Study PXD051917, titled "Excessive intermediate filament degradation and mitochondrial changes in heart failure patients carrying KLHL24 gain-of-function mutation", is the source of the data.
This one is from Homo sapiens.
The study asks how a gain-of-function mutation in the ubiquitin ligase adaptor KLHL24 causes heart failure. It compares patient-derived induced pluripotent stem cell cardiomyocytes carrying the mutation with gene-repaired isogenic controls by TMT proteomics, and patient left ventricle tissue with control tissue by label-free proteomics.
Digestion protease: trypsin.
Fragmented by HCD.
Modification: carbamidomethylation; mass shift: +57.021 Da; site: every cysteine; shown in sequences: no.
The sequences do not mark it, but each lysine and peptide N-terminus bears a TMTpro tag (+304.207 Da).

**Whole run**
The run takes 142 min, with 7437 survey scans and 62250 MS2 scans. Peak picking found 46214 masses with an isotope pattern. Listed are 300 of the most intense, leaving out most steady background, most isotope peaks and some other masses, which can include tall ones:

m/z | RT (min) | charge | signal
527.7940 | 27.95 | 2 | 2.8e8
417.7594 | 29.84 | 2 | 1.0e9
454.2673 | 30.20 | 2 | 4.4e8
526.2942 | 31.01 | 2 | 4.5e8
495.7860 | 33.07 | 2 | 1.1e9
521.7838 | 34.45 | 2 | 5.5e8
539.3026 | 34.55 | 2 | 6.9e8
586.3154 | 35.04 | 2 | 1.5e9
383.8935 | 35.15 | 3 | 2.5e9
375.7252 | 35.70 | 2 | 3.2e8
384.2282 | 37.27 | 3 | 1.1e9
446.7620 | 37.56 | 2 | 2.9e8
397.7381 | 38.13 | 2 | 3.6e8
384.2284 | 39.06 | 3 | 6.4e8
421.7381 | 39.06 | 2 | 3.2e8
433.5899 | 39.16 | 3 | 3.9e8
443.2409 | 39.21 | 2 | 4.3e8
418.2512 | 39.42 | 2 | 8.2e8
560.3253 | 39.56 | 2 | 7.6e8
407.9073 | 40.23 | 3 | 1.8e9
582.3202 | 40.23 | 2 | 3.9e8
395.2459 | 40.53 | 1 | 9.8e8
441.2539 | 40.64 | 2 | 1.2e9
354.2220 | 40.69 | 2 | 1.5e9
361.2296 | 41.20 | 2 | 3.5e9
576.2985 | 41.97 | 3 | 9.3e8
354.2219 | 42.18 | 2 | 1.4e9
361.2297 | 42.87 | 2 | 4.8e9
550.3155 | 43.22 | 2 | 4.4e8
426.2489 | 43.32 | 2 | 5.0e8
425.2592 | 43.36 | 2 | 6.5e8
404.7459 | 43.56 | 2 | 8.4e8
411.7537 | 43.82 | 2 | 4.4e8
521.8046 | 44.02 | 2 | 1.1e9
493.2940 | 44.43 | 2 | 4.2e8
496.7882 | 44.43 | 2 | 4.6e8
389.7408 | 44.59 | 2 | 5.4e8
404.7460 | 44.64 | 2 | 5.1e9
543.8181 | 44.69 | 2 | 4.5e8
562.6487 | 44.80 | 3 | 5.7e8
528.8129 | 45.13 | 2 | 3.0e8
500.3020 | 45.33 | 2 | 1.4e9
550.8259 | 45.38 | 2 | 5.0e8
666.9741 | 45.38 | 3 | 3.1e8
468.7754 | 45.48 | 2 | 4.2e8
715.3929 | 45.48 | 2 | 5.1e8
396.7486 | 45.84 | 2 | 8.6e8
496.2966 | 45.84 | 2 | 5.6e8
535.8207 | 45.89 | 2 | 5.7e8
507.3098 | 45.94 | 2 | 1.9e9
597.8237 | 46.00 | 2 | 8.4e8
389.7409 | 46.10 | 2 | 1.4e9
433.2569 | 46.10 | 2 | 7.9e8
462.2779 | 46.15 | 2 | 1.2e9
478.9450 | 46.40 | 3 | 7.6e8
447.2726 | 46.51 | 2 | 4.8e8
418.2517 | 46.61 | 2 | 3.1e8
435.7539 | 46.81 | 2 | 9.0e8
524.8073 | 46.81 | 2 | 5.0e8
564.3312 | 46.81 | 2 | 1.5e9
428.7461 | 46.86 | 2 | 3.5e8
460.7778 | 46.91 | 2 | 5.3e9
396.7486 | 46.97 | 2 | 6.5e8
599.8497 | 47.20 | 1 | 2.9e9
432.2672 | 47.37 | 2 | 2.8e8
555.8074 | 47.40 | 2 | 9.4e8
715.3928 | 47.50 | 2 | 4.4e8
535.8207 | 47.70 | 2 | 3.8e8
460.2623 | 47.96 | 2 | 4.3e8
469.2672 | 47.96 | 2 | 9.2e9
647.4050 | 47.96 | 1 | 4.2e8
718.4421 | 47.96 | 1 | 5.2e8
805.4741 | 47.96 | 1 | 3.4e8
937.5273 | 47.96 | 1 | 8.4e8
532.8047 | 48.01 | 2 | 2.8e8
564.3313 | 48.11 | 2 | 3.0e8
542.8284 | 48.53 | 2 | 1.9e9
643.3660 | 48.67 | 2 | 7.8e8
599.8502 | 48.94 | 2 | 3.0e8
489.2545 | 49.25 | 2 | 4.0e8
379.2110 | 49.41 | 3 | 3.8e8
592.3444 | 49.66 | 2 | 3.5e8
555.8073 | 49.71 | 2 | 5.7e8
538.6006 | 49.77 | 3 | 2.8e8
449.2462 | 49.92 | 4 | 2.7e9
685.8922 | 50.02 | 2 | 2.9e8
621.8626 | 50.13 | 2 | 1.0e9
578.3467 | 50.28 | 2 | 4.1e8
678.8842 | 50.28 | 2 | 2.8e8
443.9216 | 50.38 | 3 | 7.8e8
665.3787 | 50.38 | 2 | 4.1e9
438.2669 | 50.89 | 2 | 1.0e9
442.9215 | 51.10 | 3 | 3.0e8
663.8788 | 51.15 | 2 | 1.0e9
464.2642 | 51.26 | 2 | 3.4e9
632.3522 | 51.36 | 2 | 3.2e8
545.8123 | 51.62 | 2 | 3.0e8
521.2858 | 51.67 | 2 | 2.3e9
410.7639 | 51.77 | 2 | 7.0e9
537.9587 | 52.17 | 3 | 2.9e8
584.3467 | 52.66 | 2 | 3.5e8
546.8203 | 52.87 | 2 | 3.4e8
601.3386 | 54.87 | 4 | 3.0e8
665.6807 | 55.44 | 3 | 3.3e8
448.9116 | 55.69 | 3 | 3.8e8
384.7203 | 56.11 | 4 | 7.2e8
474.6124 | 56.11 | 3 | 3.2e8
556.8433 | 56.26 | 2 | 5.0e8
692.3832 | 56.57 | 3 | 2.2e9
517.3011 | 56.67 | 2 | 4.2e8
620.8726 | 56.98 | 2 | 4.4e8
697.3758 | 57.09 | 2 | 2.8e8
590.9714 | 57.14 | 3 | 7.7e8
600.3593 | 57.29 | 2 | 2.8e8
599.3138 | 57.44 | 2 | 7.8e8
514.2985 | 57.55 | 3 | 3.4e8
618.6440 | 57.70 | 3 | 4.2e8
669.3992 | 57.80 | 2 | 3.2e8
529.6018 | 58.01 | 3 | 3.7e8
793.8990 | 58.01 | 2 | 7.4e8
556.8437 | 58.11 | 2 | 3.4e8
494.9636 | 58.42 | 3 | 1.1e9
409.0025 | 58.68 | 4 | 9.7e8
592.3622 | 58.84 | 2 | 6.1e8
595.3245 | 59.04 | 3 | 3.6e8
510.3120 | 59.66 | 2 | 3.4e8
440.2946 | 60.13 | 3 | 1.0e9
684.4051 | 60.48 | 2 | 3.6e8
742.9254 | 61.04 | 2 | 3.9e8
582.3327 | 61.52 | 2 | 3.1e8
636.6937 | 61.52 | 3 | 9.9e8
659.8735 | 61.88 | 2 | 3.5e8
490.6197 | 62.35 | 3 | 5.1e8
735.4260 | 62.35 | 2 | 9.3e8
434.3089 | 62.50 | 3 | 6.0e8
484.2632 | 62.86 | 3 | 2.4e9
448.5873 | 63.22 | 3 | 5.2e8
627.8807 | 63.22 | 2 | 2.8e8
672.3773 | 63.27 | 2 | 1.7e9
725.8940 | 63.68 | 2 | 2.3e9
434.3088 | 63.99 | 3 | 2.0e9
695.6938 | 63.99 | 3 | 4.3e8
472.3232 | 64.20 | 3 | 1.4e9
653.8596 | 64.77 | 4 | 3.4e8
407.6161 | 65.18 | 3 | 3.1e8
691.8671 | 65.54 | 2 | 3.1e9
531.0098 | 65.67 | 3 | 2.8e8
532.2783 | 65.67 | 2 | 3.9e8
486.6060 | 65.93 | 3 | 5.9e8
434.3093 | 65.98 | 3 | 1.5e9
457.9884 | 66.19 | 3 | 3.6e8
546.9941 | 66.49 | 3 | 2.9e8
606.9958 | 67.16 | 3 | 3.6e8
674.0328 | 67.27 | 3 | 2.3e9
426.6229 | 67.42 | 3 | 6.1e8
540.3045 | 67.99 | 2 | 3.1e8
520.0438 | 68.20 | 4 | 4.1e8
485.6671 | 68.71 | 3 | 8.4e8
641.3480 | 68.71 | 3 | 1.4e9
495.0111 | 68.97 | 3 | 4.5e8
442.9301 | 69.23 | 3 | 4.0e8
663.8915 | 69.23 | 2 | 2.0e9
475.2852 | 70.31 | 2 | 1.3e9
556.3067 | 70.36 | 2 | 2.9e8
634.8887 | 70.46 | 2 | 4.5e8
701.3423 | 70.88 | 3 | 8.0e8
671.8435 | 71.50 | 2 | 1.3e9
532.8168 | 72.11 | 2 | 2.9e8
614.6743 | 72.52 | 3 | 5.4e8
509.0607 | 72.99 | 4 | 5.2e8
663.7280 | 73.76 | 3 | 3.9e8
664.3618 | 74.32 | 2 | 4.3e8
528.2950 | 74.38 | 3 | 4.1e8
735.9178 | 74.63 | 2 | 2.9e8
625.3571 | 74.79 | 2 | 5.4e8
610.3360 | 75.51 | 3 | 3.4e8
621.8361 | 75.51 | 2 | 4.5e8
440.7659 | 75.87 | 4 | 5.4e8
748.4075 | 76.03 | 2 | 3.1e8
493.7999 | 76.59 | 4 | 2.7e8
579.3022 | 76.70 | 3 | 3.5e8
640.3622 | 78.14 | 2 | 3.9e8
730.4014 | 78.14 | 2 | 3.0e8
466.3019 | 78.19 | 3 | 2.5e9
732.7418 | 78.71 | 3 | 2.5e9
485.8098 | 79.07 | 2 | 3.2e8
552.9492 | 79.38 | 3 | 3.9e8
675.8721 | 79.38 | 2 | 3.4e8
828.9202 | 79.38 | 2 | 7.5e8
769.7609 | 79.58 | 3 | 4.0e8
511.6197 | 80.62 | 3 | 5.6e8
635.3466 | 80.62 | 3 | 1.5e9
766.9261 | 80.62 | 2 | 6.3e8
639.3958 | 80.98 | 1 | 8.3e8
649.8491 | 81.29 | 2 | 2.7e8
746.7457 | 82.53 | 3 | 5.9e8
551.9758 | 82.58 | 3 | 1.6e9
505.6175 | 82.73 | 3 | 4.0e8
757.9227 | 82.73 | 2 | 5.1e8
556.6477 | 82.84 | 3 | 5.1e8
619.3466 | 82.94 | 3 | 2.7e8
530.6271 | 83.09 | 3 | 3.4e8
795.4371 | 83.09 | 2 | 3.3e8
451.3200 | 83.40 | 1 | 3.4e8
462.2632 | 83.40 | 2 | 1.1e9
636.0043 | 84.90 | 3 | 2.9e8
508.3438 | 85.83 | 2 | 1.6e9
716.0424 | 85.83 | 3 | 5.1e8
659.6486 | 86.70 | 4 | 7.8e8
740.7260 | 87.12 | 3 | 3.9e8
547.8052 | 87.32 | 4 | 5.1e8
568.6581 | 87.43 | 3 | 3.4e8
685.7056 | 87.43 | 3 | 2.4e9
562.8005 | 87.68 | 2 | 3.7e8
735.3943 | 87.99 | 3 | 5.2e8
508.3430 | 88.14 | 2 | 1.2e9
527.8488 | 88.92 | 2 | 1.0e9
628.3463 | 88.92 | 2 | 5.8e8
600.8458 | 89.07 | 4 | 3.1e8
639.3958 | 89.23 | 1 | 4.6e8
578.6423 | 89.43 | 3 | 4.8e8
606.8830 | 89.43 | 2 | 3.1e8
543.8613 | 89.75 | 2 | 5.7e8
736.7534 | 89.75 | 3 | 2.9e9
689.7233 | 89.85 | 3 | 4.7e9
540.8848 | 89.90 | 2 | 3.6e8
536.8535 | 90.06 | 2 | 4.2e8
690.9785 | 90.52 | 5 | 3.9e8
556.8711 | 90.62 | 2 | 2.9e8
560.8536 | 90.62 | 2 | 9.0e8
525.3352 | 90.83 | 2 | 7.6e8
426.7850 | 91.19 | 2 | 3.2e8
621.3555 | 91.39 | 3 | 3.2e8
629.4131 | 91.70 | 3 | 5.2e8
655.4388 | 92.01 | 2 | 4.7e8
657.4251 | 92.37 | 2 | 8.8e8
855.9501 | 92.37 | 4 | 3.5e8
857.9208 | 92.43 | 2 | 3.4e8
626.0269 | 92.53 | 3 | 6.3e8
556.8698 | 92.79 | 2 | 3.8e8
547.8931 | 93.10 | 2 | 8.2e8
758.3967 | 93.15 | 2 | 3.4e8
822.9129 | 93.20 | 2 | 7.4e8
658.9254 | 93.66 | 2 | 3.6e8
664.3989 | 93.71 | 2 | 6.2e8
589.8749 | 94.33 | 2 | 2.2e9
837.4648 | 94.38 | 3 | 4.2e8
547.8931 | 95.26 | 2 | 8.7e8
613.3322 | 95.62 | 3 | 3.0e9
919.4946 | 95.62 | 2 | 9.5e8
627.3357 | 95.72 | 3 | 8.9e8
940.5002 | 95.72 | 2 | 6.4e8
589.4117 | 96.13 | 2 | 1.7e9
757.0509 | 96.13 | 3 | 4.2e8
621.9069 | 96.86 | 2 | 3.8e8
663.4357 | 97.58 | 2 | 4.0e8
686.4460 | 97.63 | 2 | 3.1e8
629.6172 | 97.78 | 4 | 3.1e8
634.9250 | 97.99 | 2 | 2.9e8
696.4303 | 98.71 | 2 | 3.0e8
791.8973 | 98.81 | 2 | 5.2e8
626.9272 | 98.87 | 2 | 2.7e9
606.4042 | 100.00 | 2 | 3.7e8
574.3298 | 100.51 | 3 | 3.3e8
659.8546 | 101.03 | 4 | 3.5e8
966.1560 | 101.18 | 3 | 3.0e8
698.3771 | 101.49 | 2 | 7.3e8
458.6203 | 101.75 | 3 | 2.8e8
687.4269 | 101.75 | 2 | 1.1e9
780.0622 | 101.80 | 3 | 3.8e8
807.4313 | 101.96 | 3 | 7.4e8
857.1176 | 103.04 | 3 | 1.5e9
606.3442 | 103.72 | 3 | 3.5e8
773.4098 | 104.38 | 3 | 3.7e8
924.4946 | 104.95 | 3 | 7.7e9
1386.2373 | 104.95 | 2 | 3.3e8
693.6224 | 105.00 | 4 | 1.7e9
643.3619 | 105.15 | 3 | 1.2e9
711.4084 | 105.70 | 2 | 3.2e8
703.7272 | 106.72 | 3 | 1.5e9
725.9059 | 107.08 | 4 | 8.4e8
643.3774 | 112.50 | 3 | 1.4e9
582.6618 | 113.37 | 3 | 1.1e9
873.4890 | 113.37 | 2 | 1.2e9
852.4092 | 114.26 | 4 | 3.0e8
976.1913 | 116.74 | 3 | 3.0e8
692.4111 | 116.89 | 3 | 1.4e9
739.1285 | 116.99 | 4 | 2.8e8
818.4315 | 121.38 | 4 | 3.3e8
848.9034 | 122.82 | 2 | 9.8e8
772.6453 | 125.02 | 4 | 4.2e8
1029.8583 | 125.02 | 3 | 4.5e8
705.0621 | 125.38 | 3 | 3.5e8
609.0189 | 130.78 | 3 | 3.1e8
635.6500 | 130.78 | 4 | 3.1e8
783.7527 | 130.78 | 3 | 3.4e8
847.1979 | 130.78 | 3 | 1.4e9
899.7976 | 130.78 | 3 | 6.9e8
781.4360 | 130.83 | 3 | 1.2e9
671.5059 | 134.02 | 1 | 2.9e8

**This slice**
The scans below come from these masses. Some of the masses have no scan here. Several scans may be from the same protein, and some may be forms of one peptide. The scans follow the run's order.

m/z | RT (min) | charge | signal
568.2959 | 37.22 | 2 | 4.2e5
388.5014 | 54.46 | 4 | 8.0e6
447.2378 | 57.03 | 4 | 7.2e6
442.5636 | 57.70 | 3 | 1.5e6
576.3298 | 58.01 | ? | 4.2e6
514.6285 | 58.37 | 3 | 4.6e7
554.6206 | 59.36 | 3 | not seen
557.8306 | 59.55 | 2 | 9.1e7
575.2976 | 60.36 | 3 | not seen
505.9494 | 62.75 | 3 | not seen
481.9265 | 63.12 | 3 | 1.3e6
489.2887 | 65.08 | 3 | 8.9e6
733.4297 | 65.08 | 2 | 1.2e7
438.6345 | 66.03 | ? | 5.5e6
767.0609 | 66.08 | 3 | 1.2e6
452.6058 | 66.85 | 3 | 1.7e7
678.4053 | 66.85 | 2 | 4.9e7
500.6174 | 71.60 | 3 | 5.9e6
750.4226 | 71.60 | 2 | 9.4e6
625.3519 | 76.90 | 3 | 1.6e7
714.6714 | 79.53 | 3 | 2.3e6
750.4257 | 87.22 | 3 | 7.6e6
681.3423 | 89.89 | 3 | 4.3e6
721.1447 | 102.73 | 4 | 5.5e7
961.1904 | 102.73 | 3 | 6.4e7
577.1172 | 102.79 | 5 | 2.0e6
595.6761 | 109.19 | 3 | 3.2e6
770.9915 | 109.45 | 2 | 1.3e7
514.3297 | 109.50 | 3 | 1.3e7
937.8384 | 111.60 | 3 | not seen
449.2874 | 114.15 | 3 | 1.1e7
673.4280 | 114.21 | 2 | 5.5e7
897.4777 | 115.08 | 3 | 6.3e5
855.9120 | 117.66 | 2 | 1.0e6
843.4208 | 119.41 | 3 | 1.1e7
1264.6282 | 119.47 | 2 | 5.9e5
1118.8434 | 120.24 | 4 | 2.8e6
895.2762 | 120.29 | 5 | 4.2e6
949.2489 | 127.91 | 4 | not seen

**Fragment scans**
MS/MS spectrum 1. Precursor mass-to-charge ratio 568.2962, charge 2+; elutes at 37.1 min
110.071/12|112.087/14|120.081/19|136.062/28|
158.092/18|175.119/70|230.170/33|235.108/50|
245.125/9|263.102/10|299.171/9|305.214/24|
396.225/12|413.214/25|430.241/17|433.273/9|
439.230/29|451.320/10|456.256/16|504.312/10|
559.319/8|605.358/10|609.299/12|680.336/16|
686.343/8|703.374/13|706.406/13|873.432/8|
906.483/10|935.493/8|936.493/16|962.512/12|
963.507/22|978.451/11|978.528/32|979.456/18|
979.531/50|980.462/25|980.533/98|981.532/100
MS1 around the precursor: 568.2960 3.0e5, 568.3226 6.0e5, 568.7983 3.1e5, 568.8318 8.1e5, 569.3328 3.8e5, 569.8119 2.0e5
Best candidate: GCSAPPSR (90%)
Peak identities: y(1) (175.119) | y(4) (456.256) | b(3) (609.299) | b(4) (680.336) | y(1)-NH3 (158.092) | y(2)-NH3 (245.125) | y(4)-NH3 (439.230) | imm. R-NH3 (112.087) | tag ion (305.214)
Apparently also in the isolation window: QATTPASR [z=2] - y(4) (430.241) | b(2) (504.312) | b(3) (605.358) | y(7) (703.374) | b(4) (706.406)

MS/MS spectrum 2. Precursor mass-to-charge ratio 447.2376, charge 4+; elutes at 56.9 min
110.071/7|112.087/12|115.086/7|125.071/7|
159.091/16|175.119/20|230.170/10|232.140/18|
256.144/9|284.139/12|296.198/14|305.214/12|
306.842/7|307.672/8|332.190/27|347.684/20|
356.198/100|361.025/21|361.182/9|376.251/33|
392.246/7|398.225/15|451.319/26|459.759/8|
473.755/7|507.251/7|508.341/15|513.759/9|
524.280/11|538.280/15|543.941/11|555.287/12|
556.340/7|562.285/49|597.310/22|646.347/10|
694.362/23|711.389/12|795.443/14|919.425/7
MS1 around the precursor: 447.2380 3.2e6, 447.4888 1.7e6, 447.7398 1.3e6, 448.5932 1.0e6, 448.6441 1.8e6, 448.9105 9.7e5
Best candidate: SRDPWEPPREGR (99%)
Peak identities: y(1) (175.119) | y(2) (232.140) | y(3) (361.182) | y(5)++ (307.672) | y(6) (711.389) | y(6)++ (356.198) | y(8)++ (513.759) | y(9)++ (562.285) | b(1) (392.246) | b(3)++ (332.190) | b(5)++ (473.755) | b(6)++ (538.280) | y(5)-NH3 (597.310) | y(6)-NH3 (694.362) | y(6)-NH3++ (347.684) | b(3)-NH3 (646.347) | int(PW-CO) (256.144) | int(PW) (284.139) | imm. R-NH3 (112.087) | imm. W (159.091) | tag ion (305.214)

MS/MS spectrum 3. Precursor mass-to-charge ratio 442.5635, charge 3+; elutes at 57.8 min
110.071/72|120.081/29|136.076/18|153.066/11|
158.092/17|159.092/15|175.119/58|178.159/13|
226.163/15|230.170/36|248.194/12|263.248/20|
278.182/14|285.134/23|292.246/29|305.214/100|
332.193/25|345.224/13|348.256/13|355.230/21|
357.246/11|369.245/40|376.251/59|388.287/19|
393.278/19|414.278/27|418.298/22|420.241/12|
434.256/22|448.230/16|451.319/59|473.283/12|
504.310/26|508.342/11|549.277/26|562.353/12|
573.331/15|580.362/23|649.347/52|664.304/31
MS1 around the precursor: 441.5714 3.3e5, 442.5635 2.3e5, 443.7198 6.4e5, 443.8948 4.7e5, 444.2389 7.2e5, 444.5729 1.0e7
Best candidate: AQSADTSWR (99%)
Peak identities: y(1) (175.119) | y(3) (448.230) | y(4) (549.277) | y(5) (664.304) | b(1) (376.251) | b(2) (504.310) | y(1)-NH3 (158.092) | b(3)-H2O (573.331) | a(1) (348.256) | imm. W (159.092) | tag ion (305.214)

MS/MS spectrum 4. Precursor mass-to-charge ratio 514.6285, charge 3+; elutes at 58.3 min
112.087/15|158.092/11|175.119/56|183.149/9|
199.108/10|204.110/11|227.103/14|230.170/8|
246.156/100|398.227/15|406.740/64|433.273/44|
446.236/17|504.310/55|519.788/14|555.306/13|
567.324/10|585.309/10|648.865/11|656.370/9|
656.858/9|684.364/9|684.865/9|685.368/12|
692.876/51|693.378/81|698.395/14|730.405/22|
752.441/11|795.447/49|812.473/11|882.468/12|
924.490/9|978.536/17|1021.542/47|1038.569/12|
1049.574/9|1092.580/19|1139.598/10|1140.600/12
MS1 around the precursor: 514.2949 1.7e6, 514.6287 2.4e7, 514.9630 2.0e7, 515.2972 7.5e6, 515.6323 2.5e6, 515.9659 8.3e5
Best candidate: QAPEPLRAEAR (99%)
Peak identities: y(1) (175.119) | y(2) (246.156) | y(4) (446.236) | y(7) (812.473) | y(7)++ (406.740) | y(9) (1038.569) | y(9)++ (519.788) | y(10)++ (555.306) | b(1) (433.273) | b(2) (504.310) | b(4) (730.405) | b(9)++ (648.865) | y(1)-NH3 (158.092) | y(5)-NH3 (585.309) | y(6)-NH3 (698.395) | y(7)-NH3 (795.447) | y(7)-NH3++ (398.227) | y(8)-NH3 (924.490) | y(9)-NH3 (1021.542) | y(10)-NH3 (1092.580) | int(PE-CO) (199.108) | int(PE) (227.103) | int(PLRAE) (567.324) | imm. R-NH3 (112.087)

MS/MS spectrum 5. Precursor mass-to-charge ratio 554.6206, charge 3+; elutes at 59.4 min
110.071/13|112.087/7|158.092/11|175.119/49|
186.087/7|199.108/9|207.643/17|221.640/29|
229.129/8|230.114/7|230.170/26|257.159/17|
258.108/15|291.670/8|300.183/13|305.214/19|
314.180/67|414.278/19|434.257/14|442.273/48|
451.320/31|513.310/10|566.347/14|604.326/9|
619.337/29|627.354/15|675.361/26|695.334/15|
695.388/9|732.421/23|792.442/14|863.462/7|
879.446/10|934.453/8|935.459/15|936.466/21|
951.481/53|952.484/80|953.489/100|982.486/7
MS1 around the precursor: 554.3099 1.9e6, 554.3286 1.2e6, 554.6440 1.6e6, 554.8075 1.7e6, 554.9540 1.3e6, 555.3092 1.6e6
Best candidate: ETCVECQK (90%)
Peak identities: y(1) (451.320) | b(1) (434.257) | b(3) (695.334) | tag ion (305.214)

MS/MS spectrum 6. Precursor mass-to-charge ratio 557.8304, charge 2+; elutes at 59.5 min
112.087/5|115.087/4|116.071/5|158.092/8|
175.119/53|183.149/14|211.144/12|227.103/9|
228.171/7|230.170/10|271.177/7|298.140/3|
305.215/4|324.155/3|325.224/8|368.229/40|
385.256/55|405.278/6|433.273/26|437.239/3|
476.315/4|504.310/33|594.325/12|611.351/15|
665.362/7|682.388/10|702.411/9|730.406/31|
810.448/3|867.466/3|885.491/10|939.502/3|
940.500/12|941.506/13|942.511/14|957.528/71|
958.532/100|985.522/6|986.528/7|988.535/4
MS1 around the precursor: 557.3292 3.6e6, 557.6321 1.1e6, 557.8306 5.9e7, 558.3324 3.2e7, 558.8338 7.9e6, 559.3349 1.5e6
Compared with scan 4, the neutral mass is about 427.22 Da lighter. Shared peaks include scan 4's b(1), b(2), b(4) and y(1). Shifted by that mass: that scan's y(7) to 385.256 (y(3) here), y(9) to 611.351 (y(5) here).
Best candidate: QAPEPLR (95%)
Peak identities: y(1) (175.119) | y(3) (385.256) | y(5) (611.351) | y(6) (682.388) | b(1) (433.273) | b(2) (504.310) | b(4) (730.406) | y(1)-NH3 (158.092) | y(2)-NH3 (271.177) | y(3)-NH3 (368.229) | y(5)-NH3 (594.325) | y(6)-NH3 (665.362) | a(1) (405.278) | a(2) (476.315) | a(4) (702.411) | int(PL-CO) (183.149) | int(PL) (211.144) | int(PE) (227.103) | int(APE) (298.140) | int(PEP) (324.155) | int(PEPL) (437.239) | imm. R-NH3 (112.087) | tag ion (305.215)

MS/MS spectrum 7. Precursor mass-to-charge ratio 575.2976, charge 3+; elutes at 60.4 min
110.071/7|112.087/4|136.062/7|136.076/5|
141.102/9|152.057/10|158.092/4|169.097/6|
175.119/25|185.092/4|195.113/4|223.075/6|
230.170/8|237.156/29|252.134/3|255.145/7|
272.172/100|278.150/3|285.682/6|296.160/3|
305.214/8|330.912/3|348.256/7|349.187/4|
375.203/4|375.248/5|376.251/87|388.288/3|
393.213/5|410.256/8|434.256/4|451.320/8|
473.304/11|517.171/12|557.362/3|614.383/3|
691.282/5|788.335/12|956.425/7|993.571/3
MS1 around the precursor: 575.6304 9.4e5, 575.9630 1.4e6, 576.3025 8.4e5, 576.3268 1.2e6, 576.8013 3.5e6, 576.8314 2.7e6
Best candidate: APPPTPAPSGCDPR (99%)
Peak identities: y(1) (175.119) | y(2) (272.172) | y(6) (691.282) | y(7) (788.335) | y(9) (956.425) | b(1) (376.251) | b(2) (473.304) | y(1)-NH3 (158.092) | y(2)-NH3 (255.145) | a(1) (348.256) | int(PA-CO) (141.102) | int(PA) (169.097) | int(PS) (185.092) | int(PP) (195.113) | int(PPT-H2O) (278.150) | int(PPT) (296.160) | int(PPPT) (393.213) | int(PSGCD) (517.171) | imm. R-NH3 (112.087) | tag ion (305.214)

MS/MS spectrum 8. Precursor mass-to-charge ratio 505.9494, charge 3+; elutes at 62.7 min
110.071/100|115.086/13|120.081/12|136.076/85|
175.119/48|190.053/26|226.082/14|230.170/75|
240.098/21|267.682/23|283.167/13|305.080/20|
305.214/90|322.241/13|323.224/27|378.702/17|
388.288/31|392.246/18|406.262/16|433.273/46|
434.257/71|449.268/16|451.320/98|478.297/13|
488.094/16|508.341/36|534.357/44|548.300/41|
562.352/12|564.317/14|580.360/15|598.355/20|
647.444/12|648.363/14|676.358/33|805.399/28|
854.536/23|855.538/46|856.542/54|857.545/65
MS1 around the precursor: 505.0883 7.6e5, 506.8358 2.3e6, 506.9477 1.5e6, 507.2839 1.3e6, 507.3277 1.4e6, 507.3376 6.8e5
Best candidate: ENQELM[Oxidation]K (99%)
Peak identities: y(1) (451.320) | y(2) (598.355) | b(1) (434.257) | b(2) (548.300) | b(3) (676.358) | b(4) (805.399) | y(2)-CH4SO (534.357) | y(3)-CH4SO (647.444) | a(1) (406.262) | a(3) (648.363) | tag ion (305.214)

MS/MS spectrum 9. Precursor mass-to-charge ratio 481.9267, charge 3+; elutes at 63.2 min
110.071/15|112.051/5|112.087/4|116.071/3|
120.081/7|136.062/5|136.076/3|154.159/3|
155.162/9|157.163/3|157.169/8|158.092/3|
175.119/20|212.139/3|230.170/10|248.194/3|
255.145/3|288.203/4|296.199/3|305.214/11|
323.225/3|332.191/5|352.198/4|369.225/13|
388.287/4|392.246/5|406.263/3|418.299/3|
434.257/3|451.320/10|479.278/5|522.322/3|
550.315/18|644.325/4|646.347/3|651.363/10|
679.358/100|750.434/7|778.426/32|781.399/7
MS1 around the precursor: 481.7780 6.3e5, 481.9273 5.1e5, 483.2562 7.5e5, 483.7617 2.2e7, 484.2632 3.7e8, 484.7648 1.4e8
Against scan 2, the neutral mass is about 342.16 Da lighter. The peaks in common include that scan's b(1), b(3)++ and y(1). Moved by the same mass: that scan's y(6) to 369.225 (y(3) here).
Best candidate: SRDPWEPPR (99%)
Peak identities: y(1) (175.119) | y(3) (369.225) | y(6) (781.399) | b(1) (392.246) | b(3)++ (332.191) | y(1)-NH3 (158.092) | y(2)-NH3 (255.145) | y(3)-NH3 (352.198) | b(3)-NH3 (646.347) | imm. R-NH3 (112.087) | tag ion (305.214)

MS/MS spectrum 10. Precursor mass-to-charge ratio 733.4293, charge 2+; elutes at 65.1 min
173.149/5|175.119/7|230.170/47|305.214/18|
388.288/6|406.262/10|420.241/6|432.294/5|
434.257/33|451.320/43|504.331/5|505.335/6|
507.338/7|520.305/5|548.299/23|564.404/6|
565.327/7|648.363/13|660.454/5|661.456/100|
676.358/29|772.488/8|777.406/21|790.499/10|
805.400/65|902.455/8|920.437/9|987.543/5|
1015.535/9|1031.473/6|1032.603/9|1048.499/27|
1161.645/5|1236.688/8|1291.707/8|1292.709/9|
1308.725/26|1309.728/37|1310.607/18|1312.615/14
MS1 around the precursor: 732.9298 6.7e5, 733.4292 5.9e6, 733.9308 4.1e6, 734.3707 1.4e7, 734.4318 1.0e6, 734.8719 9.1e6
Best candidate: ENQEPLK (99%)
Peak identities: y(1) (451.320) | y(2) (564.404) | y(3) (661.456) | y(4) (790.499) | y(6) (1032.603) | b(1) (434.257) | b(2) (548.299) | b(3) (676.358) | b(4) (805.400) | b(5) (902.455) | b(6) (1015.535) | y(4)-H2O (772.488) | a(1) (406.262) | a(2) (520.305) | a(3) (648.363) | a(4) (777.406) | a(6) (987.543) | tag ion (305.214)

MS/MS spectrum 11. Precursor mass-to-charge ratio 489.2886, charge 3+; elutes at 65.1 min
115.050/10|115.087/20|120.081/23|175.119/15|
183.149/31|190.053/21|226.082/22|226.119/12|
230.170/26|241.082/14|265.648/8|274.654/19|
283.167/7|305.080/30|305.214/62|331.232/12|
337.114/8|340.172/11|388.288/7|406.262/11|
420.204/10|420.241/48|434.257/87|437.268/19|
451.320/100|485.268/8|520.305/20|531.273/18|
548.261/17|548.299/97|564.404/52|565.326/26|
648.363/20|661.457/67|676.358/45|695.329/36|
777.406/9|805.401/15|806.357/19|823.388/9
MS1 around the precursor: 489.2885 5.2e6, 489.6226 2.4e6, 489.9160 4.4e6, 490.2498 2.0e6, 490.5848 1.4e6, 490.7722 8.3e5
Same neutral mass as scan 10, in a different charge state and at about the same time. Shared peaks include scan 10's b(1), b(2), b(3), b(4), y(1), y(2) and y(3).
Best candidate: ENQEPLK (98%)
Peak identities: y(1) (451.320) | y(2) (564.404) | y(3) (661.457) | y(3)++ (331.232) | b(1) (434.257) | b(2) (548.299) | b(3) (676.358) | b(4) (805.401) | b(2)-NH3 (531.273) | a(1) (406.262) | a(2) (520.305) | a(3) (648.363) | a(4) (777.406) | tag ion (305.214)
Apparently also in the isolation window: DQPQFQNMR [z=3] - y(1) (175.119) | y(3) (420.204) | y(4) (548.261) | y(5) (695.329) | y(6) (823.388)

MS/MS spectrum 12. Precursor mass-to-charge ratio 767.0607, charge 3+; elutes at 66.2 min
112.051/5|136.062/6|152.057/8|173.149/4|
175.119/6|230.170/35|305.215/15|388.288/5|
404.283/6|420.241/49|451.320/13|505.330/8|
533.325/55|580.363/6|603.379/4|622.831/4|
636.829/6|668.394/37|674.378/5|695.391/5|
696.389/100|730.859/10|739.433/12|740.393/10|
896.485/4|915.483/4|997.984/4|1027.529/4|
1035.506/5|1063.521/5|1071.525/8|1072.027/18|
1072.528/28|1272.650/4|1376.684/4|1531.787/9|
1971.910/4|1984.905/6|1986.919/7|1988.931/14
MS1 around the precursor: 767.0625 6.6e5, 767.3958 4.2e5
Best candidate: TERPSGPGGEMGVCEK (90%)
Peak identities: y(1) (451.320) | y(2) (580.363) | y(3) (740.393) | y(5) (896.485) | y(6) (1027.529) | b(10) (1272.650) | b(10)++ (636.829) | b(12)++ (730.859) | b(3)-NH3 (674.378) | b(6)-NH3 (915.483) | tag ion (305.215)

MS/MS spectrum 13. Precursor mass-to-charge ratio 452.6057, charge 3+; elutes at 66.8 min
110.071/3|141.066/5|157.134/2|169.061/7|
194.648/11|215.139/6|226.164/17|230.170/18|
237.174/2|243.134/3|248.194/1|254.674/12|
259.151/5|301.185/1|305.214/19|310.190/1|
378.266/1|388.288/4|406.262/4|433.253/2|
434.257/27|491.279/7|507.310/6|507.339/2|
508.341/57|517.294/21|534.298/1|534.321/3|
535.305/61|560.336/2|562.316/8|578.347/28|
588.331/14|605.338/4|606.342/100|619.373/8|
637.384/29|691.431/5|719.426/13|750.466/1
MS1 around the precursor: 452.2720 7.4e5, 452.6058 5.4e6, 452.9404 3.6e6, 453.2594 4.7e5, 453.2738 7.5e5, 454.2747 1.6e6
Best candidate: ETAIEGK (99%)
Peak identities: y(1)++ (226.164) | y(2) (508.341) | y(2)++ (254.674) | y(3) (637.384) | y(4) (750.466) | b(1) (434.257) | b(2) (535.305) | b(3) (606.342) | b(4) (719.426) | y(3)-H2O (619.373) | y(3)-H2O++ (310.190) | b(2)-H2O (517.294) | b(3)-H2O (588.331) | a(1) (406.262) | a(2) (507.310) | a(3) (578.347) | a(4) (691.431) | int(IE-CO) (215.139) | int(IE) (243.134) | tag ion (305.214)

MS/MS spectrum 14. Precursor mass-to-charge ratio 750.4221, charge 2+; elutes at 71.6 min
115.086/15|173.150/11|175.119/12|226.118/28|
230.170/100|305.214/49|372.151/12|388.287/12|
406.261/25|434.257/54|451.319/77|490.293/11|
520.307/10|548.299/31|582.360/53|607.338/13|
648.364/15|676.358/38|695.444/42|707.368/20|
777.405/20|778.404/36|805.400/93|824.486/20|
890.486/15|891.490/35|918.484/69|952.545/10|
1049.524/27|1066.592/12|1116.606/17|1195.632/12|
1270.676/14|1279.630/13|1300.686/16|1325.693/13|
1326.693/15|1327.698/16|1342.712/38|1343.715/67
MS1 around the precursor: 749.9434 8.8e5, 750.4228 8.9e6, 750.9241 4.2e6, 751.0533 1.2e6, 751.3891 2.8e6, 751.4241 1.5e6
Relative to scan 8, this peptide measures about 16.00 Da lighter. Shared peaks include scan 8's b(1), b(2), b(3), b(4) and y(1). Shifted by that mass: scan 8's y(2) to 582.360.
Best candidate: ENQELMK (99%)
Peak identities: y(1) (451.319) | y(2) (582.360) | y(3) (695.444) | y(4) (824.486) | y(5) (952.545) | y(6) (1066.592) | b(1) (434.257) | b(2) (548.299) | b(3) (676.358) | b(4) (805.400) | b(5) (918.484) | b(6) (1049.524) | a(1) (406.261) | a(2) (520.307) | a(3) (648.364) | a(4) (777.405) | a(5) (890.486) | int(NQE) (372.151) | tag ion (305.214)
Apparently also in the isolation window: TSNSQEPSPQLASSVASTR [z=3] - y(1) (175.119) | b(3) (607.338) | y(7) (707.368) | y(8) (778.404) | y(9) (891.490) | y(11) (1116.606) | y(13) (1300.686)

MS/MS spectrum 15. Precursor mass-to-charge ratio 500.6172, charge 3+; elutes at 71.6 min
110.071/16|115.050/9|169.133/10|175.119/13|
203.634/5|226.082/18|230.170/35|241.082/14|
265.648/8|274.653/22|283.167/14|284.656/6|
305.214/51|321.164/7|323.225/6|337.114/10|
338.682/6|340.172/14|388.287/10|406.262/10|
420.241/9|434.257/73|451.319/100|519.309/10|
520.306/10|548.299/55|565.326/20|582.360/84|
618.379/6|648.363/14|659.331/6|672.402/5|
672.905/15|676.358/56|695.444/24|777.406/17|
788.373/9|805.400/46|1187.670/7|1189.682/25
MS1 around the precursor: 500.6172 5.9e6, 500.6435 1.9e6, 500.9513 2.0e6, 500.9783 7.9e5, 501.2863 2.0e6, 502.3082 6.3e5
Same neutral mass as scan 14, at another charge and at about the same time. Recurring here: scan 14's b(1), b(2), b(3), b(4), y(1), y(2) and y(3).
Best candidate: ENQELMK (99%)
Peak identities: y(1) (451.319) | y(2) (582.360) | y(3) (695.444) | b(1) (434.257) | b(2) (548.299) | b(3) (676.358) | b(4) (805.400) | y(2)-NH3++ (283.167) | b(3)-NH3 (659.331) | b(4)-NH3 (788.373) | a(1) (406.262) | a(2) (520.306) | a(3) (648.363) | a(4) (777.406) | tag ion (305.214)

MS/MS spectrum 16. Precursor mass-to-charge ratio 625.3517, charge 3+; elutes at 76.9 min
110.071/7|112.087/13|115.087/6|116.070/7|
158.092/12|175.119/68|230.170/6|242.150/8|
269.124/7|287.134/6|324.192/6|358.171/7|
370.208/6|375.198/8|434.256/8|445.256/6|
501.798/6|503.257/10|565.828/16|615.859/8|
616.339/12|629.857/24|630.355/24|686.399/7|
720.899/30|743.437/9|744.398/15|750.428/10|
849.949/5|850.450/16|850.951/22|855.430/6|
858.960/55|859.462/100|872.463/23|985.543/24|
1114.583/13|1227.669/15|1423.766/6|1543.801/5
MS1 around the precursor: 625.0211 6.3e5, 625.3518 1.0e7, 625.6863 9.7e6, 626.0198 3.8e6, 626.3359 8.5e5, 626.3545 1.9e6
Best candidate: EGRLELQQLQAER (99%)
Peak identities: y(1) (175.119) | y(3) (375.198) | y(4) (503.257) | y(5) (616.339) | y(6) (744.398) | y(7) (872.463) | y(8) (985.543) | y(9) (1114.583) | y(10) (1227.669) | y(12)++ (720.899) | b(1) (434.256) | b(3)++ (324.192) | b(5)++ (445.256) | b(6)++ (501.798) | b(7)++ (565.828) | b(8)++ (629.857) | b(9)++ (686.399) | b(10)++ (750.428) | y(1)-NH3 (158.092) | y(2)-NH3 (287.134) | y(3)-NH3 (358.171) | y(7)-NH3 (855.430) | y(12)-NH3 (1423.766) | b(3)-NH3 (630.355) | b(4)-NH3 (743.437) | int(LQ) (242.150) | int(LQQ) (370.208) | imm. R-NH3 (112.087)

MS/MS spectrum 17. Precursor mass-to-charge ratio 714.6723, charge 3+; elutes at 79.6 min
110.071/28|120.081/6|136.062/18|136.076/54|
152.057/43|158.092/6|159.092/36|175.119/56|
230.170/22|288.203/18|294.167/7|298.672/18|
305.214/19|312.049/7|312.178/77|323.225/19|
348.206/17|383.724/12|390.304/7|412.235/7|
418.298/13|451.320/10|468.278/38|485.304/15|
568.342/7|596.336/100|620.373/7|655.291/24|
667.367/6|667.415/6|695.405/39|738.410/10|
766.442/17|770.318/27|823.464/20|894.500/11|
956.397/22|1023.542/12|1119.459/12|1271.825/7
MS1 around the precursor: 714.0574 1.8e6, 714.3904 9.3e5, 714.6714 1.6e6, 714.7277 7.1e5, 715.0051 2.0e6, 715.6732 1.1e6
Best candidate: YQVAGAEYWDNNDHR (99%)
Peak identities: y(1) (175.119) | y(2) (312.178) | y(5) (655.291) | y(6) (770.318) | y(7) (956.397) | y(8) (1119.459) | b(1) (468.278) | b(2) (596.336) | b(3) (695.405) | b(4) (766.442) | b(5) (823.464) | b(6) (894.500) | b(7) (1023.542) | y(1)-NH3 (158.092) | y(2)-H2O (294.167) | a(2) (568.342) | a(3) (667.415) | imm. H (110.071) | imm. Y (136.076) | imm. W (159.092) | tag ion (305.214)

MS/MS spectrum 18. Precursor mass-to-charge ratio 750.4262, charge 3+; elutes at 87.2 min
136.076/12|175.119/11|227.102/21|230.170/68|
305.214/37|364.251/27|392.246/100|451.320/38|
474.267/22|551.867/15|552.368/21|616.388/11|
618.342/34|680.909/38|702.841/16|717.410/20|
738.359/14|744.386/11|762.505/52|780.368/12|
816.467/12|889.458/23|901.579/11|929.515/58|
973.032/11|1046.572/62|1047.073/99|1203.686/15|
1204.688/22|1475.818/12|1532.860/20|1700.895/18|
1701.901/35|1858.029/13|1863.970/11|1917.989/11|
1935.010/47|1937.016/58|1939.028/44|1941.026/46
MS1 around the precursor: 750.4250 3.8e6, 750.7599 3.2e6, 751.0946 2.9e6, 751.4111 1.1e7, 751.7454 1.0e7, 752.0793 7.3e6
Best candidate: SPEVGDEEALRPLTK (99%)
Peak identities: y(1) (451.320) | y(2) (552.368) | y(4) (762.505) | y(7)++ (551.867) | y(8)++ (616.388) | y(9)++ (680.909) | y(11) (1532.860) | y(12)++ (816.467) | y(14) (1858.029) | y(14)++ (929.515) | b(1) (392.246) | b(3) (618.342) | b(4) (717.410) | b(6) (889.458) | b(11)++ (744.386) | y(5)-NH3 (901.579) | a(1) (364.251) | int(PE) (227.102) | tag ion (305.214)

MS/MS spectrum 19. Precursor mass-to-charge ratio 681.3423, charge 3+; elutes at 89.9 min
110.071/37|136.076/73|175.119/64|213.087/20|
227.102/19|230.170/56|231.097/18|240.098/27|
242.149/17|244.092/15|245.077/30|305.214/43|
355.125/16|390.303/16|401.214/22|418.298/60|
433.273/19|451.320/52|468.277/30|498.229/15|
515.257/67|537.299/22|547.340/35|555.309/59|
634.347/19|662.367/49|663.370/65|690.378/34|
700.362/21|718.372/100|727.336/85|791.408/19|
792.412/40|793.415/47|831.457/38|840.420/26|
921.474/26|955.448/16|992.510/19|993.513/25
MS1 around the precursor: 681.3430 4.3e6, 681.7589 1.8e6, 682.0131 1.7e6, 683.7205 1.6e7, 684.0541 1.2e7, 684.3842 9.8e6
Best candidate: YSYLQQDLPDNPER (99%)
Peak identities: y(1) (175.119) | y(3) (401.214) | y(4) (515.257) | y(6) (727.336) | y(7) (840.420) | y(8) (955.448) | b(1) (468.277) | b(2) (555.309) | b(3) (718.372) | b(4) (831.457) | y(4)-NH3 (498.229) | b(2)-H2O (537.299) | b(3)-H2O (700.362) | a(3) (690.378) | int(PD) (213.087) | int(PE) (227.102) | int(LQ) (242.149) | int(QD) (244.092) | imm. Y (136.076) | tag ion (305.214)

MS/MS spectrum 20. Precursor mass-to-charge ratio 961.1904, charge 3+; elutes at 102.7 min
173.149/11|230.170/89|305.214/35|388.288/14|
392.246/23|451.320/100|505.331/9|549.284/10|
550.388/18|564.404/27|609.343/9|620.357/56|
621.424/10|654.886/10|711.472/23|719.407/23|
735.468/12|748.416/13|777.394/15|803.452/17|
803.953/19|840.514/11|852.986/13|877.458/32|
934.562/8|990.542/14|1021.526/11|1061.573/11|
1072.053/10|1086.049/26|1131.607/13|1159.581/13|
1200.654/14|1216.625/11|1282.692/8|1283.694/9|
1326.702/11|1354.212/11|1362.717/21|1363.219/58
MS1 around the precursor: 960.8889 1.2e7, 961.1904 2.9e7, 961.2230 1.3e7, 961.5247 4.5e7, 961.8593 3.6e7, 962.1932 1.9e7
Best candidate: SLDQEIARPLENENQEFLK (99%)
Peak identities: y(1) (451.320) | y(2) (564.404) | y(3) (711.472) | y(4) (840.514) | y(16)++ (1131.607) | b(1) (392.246) | b(2) (505.331) | b(3) (620.357) | b(4) (748.416) | b(5) (877.458) | b(6) (990.542) | b(7) (1061.573) | b(8)++ (609.343) | b(15)++ (1021.526) | b(16)++ (1086.049) | b(17)++ (1159.581) | b(8)-NH3 (1200.654) | tag ion (305.214)
Apparently also in the isolation window: EDLDKVEPAVIEAQNAVK [z=3] - b(2) (549.284) | y(2) (550.388) | y(3) (621.424) | y(4) (735.468) | b(4) (777.394) | y(6) (934.562)

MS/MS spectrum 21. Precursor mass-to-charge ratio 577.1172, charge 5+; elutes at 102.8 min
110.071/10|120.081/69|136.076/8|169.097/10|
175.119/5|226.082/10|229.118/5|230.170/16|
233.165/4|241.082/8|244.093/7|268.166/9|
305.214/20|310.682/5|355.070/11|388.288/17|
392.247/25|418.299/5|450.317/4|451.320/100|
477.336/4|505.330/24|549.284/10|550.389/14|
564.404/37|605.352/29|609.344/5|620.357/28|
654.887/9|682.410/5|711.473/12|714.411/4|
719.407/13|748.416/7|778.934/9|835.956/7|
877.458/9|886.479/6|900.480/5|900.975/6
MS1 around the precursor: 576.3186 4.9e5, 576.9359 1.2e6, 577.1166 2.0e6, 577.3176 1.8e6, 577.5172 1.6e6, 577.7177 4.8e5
The same neutral mass as scan 20, at another charge and at about the same time. Shared peaks include that scan's b(2), b(3), b(4), b(5), b(8)++, y(1), y(2) and y(3).
Best candidate: SLDQEIARPLENENQEFLK (99%)
Peak identities: y(1) (451.320) | y(2) (564.404) | y(3) (711.473) | b(1) (392.247) | b(2) (505.330) | b(3) (620.357) | b(4) (748.416) | b(5) (877.458) | b(8)++ (609.344) | b(10)++ (714.411) | b(11)++ (778.934) | b(12)++ (835.956) | b(13)++ (900.480) | a(2) (477.336) | int(LD) (229.118) | int(DQ) (244.093) | imm. F (120.081) | tag ion (305.214) | b(13)++ 13C (900.975)

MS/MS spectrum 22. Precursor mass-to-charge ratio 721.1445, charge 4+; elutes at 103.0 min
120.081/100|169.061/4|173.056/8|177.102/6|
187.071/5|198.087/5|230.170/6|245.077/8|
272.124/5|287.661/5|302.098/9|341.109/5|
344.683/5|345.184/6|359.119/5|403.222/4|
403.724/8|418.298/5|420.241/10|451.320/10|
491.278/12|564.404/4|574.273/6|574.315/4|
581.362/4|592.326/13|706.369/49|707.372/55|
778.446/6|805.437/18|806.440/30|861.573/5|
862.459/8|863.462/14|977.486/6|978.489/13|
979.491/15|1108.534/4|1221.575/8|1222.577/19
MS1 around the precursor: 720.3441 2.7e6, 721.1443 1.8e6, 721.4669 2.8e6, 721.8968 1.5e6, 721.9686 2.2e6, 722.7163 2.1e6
Best candidate: SLDQEIARPLENENQEFLK (60%)
Peak identities: y(1) (451.320) | y(2) (564.404) | imm. F (120.081)

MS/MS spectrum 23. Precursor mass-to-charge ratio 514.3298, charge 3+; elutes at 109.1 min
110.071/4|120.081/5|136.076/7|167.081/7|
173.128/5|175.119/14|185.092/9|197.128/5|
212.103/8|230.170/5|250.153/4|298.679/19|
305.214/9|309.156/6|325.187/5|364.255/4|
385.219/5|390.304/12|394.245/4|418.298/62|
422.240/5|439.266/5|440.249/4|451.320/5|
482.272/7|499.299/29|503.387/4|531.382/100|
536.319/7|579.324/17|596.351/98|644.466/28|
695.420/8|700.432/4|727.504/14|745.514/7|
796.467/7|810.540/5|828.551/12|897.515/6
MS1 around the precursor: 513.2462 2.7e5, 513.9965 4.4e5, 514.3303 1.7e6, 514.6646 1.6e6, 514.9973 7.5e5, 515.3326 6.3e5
Best candidate: ILITTVPPNLR (99%)
Peak identities: y(1) (175.119) | y(4) (499.299) | y(4)++ (250.153) | y(5) (596.351) | y(5)++ (298.679) | y(6) (695.420) | y(7) (796.467) | y(8) (897.515) | b(1) (418.298) | b(2) (531.382) | b(3) (644.466) | b(4) (745.514) | y(3)-NH3 (385.219) | y(4)-NH3 (482.272) | y(5)-NH3 (579.324) | b(4)-H2O (727.504) | b(5)-H2O (828.551) | a(1) (390.304) | a(2) (503.387) | int(VP) (197.128) | int(PN) (212.103) | int(PPN) (309.156) | int(PNL) (325.187) | int(PPNL) (422.240) | tag ion (305.214)

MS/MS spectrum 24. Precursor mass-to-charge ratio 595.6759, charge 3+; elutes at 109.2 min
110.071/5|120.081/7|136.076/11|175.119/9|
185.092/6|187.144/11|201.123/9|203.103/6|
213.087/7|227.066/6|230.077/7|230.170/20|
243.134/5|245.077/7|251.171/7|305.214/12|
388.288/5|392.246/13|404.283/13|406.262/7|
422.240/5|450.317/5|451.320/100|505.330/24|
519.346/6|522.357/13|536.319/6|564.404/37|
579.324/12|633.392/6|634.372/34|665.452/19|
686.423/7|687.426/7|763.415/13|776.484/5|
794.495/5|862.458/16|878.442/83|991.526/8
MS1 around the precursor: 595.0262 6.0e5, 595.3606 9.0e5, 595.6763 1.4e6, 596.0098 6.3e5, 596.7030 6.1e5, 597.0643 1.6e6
Best candidate: SLEEDLETLK (99%)
Peak identities: y(1) (451.320) | y(2) (564.404) | y(3) (665.452) | y(4) (794.495) | b(1) (392.246) | b(2) (505.330) | b(3) (634.372) | b(4) (763.415) | b(5) (878.442) | b(6) (991.526) | y(4)-H2O (776.484) | int(ED-H2O) (227.066) | int(LE) (243.134) | int(ED) (245.077) | tag ion (305.214)

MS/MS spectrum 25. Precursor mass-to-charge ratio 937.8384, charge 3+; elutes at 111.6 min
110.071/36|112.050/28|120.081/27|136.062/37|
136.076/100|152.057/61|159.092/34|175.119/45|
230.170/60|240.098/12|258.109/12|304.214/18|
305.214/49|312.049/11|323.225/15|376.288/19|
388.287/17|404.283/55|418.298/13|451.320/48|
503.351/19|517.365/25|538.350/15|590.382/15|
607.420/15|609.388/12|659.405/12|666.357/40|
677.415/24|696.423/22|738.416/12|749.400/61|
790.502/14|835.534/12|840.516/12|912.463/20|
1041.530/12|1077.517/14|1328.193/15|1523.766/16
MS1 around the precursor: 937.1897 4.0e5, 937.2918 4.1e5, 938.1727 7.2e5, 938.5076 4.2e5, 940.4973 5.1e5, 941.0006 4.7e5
Best candidate: VVSSLQQEIWEEEDLN[Deamidated]RK (98%)
Peak identities: y(1) (451.320) | y(2) (607.420) | y(2)++ (304.214) | y(4) (835.534) | y(9) (1523.766) | b(1) (404.283) | b(2) (503.351) | b(3) (590.382) | b(4) (677.415) | b(5) (790.502) | b(4)-H2O (659.405) | a(1) (376.288) | imm. W (159.092) | tag ion (305.214)

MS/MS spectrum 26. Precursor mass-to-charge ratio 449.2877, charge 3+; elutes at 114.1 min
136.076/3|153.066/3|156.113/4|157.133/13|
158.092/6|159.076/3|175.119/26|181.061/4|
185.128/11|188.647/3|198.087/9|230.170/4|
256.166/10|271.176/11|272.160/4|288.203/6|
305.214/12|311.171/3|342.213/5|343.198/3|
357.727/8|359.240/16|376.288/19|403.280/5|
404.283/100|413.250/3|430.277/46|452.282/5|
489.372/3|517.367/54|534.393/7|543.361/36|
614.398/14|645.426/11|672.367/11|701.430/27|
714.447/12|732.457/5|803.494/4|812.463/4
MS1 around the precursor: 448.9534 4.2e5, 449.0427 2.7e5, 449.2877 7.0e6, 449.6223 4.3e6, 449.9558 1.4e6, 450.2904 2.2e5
Best candidate: VLQSALAAIR (99%)
Peak identities: y(1) (175.119) | y(2) (288.203) | y(3) (359.240) | y(4) (430.277) | y(5) (543.361) | y(6) (614.398) | y(7) (701.430) | b(1) (404.283) | b(2) (517.367) | b(3) (645.426) | b(4) (732.457) | b(5) (803.494) | y(1)-NH3 (158.092) | y(2)-NH3 (271.176) | y(3)-NH3 (342.213) | y(4)-NH3 (413.250) | y(8)-NH3 (812.463) | b(4)-H2O (714.447) | a(1) (376.288) | a(2) (489.372) | int(AL-CO) (157.133) | int(SA) (159.076) | int(AL) (185.128) | int(ALA) (256.166) | int(SAL) (272.160) | int(SALA) (343.198) | tag ion (305.214)

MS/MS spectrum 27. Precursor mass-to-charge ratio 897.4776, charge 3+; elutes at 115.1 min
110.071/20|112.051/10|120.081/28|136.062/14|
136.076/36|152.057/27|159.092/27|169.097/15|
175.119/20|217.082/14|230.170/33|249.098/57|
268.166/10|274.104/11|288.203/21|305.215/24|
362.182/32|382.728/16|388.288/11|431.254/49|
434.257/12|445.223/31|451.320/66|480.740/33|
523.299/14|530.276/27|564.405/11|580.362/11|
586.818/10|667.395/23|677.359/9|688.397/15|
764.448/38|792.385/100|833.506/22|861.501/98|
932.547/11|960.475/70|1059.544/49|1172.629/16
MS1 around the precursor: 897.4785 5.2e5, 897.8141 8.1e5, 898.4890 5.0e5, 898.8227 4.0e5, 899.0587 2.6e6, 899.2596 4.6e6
Best candidate: EGWDPAVLASEGLEAPPSEK (99%)
Peak identities: y(1) (451.320) | y(2) (580.362) | y(3) (667.395) | y(4) (764.448) | y(4)++ (382.728) | y(5) (861.501) | y(5)++ (431.254) | b(1) (434.257) | b(3) (677.359) | b(4) (792.385) | b(6) (960.475) | b(7) (1059.544) | b(8) (1172.629) | int(PA) (169.097) | int(SE) (217.082) | int(PAV) (268.166) | int(SEG) (274.104) | imm. W (159.092) | tag ion (305.215)

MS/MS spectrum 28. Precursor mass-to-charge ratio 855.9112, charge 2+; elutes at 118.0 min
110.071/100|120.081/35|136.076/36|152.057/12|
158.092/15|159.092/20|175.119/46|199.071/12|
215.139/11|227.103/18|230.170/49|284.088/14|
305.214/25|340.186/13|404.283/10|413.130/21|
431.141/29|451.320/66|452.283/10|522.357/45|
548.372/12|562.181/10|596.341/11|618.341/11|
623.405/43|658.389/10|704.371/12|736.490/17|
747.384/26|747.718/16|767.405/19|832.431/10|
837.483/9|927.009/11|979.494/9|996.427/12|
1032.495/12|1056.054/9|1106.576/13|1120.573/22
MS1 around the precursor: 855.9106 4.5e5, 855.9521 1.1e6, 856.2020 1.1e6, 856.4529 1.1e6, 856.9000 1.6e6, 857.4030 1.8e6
Best candidate: unassigned

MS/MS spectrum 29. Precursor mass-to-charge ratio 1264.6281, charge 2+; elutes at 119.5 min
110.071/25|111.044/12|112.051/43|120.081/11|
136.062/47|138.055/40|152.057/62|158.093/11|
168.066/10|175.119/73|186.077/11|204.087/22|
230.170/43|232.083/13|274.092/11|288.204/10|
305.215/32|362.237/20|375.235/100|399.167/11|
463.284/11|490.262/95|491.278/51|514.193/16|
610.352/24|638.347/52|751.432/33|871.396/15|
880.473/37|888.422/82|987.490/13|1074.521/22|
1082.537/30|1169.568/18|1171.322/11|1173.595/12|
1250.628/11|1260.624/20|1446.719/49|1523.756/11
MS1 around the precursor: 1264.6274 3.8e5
Best candidate: GEFLESDSVSVSVPWDDSLR (99%)
Peak identities: y(1) (175.119) | y(2) (288.204) | y(3) (375.235) | y(4) (490.262) | y(7) (888.422) | y(8) (987.490) | y(9) (1074.521) | y(10) (1173.595) | y(11) (1260.624) | y(13) (1446.719) | b(1) (362.237) | b(2) (491.278) | b(3) (638.347) | b(4) (751.432) | b(5) (880.473) | b(7) (1082.537) | b(8) (1169.568) | y(1)-NH3 (158.093) | y(7)-NH3 (871.396) | b(9)-H2O (1250.628) | b(12)-H2O (1523.756) | a(2) (463.284) | a(3) (610.352) | int(PWD) (399.167) | int(PWDD) (514.193) | imm. F (120.081) | tag ion (305.215)

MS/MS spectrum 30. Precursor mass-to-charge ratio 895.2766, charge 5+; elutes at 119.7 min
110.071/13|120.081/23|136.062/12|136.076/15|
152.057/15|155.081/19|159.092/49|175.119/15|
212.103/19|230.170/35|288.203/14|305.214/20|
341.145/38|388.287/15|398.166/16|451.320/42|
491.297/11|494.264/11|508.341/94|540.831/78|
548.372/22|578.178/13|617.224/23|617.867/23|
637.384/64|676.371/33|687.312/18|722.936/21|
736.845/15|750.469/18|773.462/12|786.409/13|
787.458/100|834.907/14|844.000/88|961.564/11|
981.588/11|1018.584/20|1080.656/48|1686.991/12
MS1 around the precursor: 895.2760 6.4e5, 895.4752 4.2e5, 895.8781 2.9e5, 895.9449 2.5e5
Best candidate: EDKVPGPLEIPSGMEDAGPGADIIGVN[Deamidated]GQGPNLEGK isolated at M+1 (80%); alternatively EDKVPGPLEIPSGMEDAGPGADIIGVNGQ[Deamidated]GPNLEGK isolated at M+1 (5%)
Peak identities (first sequence): y(1) (451.320) | y(2) (508.341) | y(3) (637.384) | y(4) (750.469) | y(6) (961.564) | y(7) (1018.584) | b(3) (981.588) | b(3)++ (491.297) | b(4) (1080.656) | b(4)++ (540.831) | b(6)++ (617.867) | b(8)++ (722.936) | b(9)++ (787.458) | b(10) (1686.991) | b(10)++ (844.000) | int(PG) (155.081) | int(PN) (212.103) | int(DAGP) (341.145) | int(PGPLE) (494.264) | int(PSGMED) (617.224) | tag ion (305.214)

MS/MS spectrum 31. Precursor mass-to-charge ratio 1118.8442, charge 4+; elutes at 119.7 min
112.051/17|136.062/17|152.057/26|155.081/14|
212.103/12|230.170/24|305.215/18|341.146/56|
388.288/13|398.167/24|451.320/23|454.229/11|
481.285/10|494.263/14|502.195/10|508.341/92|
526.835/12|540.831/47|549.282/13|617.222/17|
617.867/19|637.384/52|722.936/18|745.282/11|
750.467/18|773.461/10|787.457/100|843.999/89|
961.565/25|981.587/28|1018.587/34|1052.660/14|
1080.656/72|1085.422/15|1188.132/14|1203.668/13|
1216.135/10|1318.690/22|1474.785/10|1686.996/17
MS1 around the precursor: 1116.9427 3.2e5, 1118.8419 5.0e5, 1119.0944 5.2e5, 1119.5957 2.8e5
Best candidate: EDKVPGPLEIPSGMEDAGPGADIIGVN[Deamidated]GQGPNLEGK isolated at M+1 (90%)
Peak identities: y(1) (451.320) | y(2) (508.341) | y(3) (637.384) | y(4) (750.467) | y(6) (961.565) | y(6)++ (481.285) | y(7) (1018.587) | y(9) (1203.668) | y(10) (1318.690) | y(12) (1474.785) | b(2) (549.282) | b(3) (981.587) | b(4) (1080.656) | b(4)++ (540.831) | b(6)++ (617.867) | b(8)++ (722.936) | b(9)++ (787.457) | b(10) (1686.996) | b(10)++ (843.999) | b(18)++ (1216.135) | a(4) (1052.660) | int(PG) (155.081) | int(PN) (212.103) | int(DAGP) (341.146) | int(PNLE) (454.229) | int(PGPLE) (494.263) | int(PSGME) (502.195) | int(PSGMED) (617.222) | tag ion (305.215)

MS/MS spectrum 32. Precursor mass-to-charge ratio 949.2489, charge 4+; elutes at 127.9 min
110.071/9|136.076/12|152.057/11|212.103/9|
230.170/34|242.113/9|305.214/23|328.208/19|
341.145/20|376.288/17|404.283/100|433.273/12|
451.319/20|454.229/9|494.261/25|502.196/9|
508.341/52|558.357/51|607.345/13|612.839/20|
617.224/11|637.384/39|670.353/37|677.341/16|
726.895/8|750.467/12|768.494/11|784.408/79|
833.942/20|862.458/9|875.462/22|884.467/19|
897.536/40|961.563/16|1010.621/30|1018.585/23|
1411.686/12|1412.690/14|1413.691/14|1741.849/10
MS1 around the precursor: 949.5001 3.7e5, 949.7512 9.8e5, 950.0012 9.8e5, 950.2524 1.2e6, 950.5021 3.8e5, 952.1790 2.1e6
Best candidate: VPGPLEIPSGMEDAGPGADIIGVNGQGPNLEGK (90%)
Peak identities: y(1) (451.319) | y(2) (508.341) | y(3) (637.384) | y(4) (750.467) | y(6) (961.563) | y(7) (1018.585) | b(1) (404.283) | b(3) (558.357) | b(5) (768.494) | b(6) (897.536) | b(7) (1010.621) | a(1) (376.288) | int(PN) (212.103) | int(PSG) (242.113) | int(DAGP) (341.145) | int(PNLE) (454.229) | int(PGPLE) (494.261) | int(PSGME) (502.196) | int(PGPLEI) (607.345) | int(PSGMED) (617.224) | tag ion (305.214)

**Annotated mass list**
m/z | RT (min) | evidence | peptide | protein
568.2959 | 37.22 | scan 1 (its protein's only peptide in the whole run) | GCSAPPSR | ZNHIT2 (rests on one peptide)
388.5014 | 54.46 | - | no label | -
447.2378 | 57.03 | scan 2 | SRDPWEPPREGR | NES
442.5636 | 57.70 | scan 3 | AQSADTSWR | NES
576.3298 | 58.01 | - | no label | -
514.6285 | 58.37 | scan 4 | QAPEPLRAEAR | NES
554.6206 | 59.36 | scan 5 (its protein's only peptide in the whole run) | ETCVECQK | LIMA1 (rests on one peptide)
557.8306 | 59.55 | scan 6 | QAPEPLR | NES
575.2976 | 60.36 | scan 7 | APPPTPAPSGCDPR | PPP1R3D
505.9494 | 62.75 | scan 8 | ENQELM[Oxidation]K | NES
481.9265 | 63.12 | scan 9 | SRDPWEPPR | NES
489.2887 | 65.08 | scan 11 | ENQEPLK | NES
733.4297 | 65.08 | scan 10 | ENQEPLK | NES
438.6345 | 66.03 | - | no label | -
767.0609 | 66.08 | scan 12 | TERPSGPGGEMGVCEK | TRIM27
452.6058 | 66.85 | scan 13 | ETAIEGK | NES
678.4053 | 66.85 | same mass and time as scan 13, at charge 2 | ETAIEGK | NES
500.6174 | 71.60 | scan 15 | ENQELMK | NES
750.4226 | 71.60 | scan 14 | ENQELMK | NES
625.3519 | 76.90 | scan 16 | EGRLELQQLQAER | NES
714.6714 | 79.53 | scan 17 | YQVAGAEYWDNNDHR | PPP1R3D
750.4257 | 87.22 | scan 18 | SPEVGDEEALRPLTK | NES
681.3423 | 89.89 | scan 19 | YSYLQQDLPDNPER | TRIM27
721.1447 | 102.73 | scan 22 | SLDQEIARPLENENQEFLK (uncertain) | NES, if the peptide is right
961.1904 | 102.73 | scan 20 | SLDQEIARPLENENQEFLK | NES
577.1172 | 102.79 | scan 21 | SLDQEIARPLENENQEFLK | NES
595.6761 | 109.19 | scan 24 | SLEEDLETLK | NES
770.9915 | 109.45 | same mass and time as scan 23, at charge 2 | ILITTVPPNLR | ILF2
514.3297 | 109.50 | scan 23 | ILITTVPPNLR | ILF2
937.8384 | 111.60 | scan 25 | VVSSLQQEIWEEEDLN[Deamidated]RK | NES
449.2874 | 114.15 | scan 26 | VLQSALAAIR | ILF2
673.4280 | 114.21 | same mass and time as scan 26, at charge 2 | VLQSALAAIR | ILF2
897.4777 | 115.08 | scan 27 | EGWDPAVLASEGLEAPPSEK | NES
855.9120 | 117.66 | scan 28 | no label | -
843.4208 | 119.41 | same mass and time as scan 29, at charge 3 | GEFLESDSVSVSVPWDDSLR | NES
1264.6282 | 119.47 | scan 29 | GEFLESDSVSVSVPWDDSLR | NES
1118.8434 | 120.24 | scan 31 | EDKVPGPLEIPSGMEDAGPGADIIGVN[Deamidated]GQGPNLEGK isolated at M+1 | NES
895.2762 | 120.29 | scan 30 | EDKVPGPLEIPSGMEDAGPGADIIGVN[Deamidated]GQGPNLEGK isolated at M+1 (uncertain) | NES
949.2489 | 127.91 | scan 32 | VPGPLEIPSGMEDAGPGADIIGVNGQGPNLEGK | NES

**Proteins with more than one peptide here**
- Scans 2, 3, 4, 6, 8, 9, 10, 11, 13, 14, 15, 16, 18, 20, 21, 24, 25, 27, 29, 30, 31 and 32: 17 peptides of Nestin (NES, P48681). These scans cover residues 45-53, 220-232, 423-433, 508-532, 578-587, 631-637, 680-694, 717-723, 790-808, 1161-1172, 1330-1349, 1455-1474 and 1510-1545 of its 1621 residues. Scan 22 may belong here too.
- Scans 7 and 17: 2 peptides of Protein phosphatase 1 regulatory subunit 3D (PPP1R3D, O95685). These scans cover residues 50-63 and 259-273 of its 299 residues.
- Scans 12 and 19: 2 peptides of Zinc finger protein RFP (TRIM27, P14373). These scans cover residues 83-98 and 340-353 of its 513 residues.
- Scans 23 and 26: 2 peptides of Interleukin enhancer-binding factor 2 (ILF2, Q12905). These scans cover residues 175-185 and 197-206 of its 390 residues.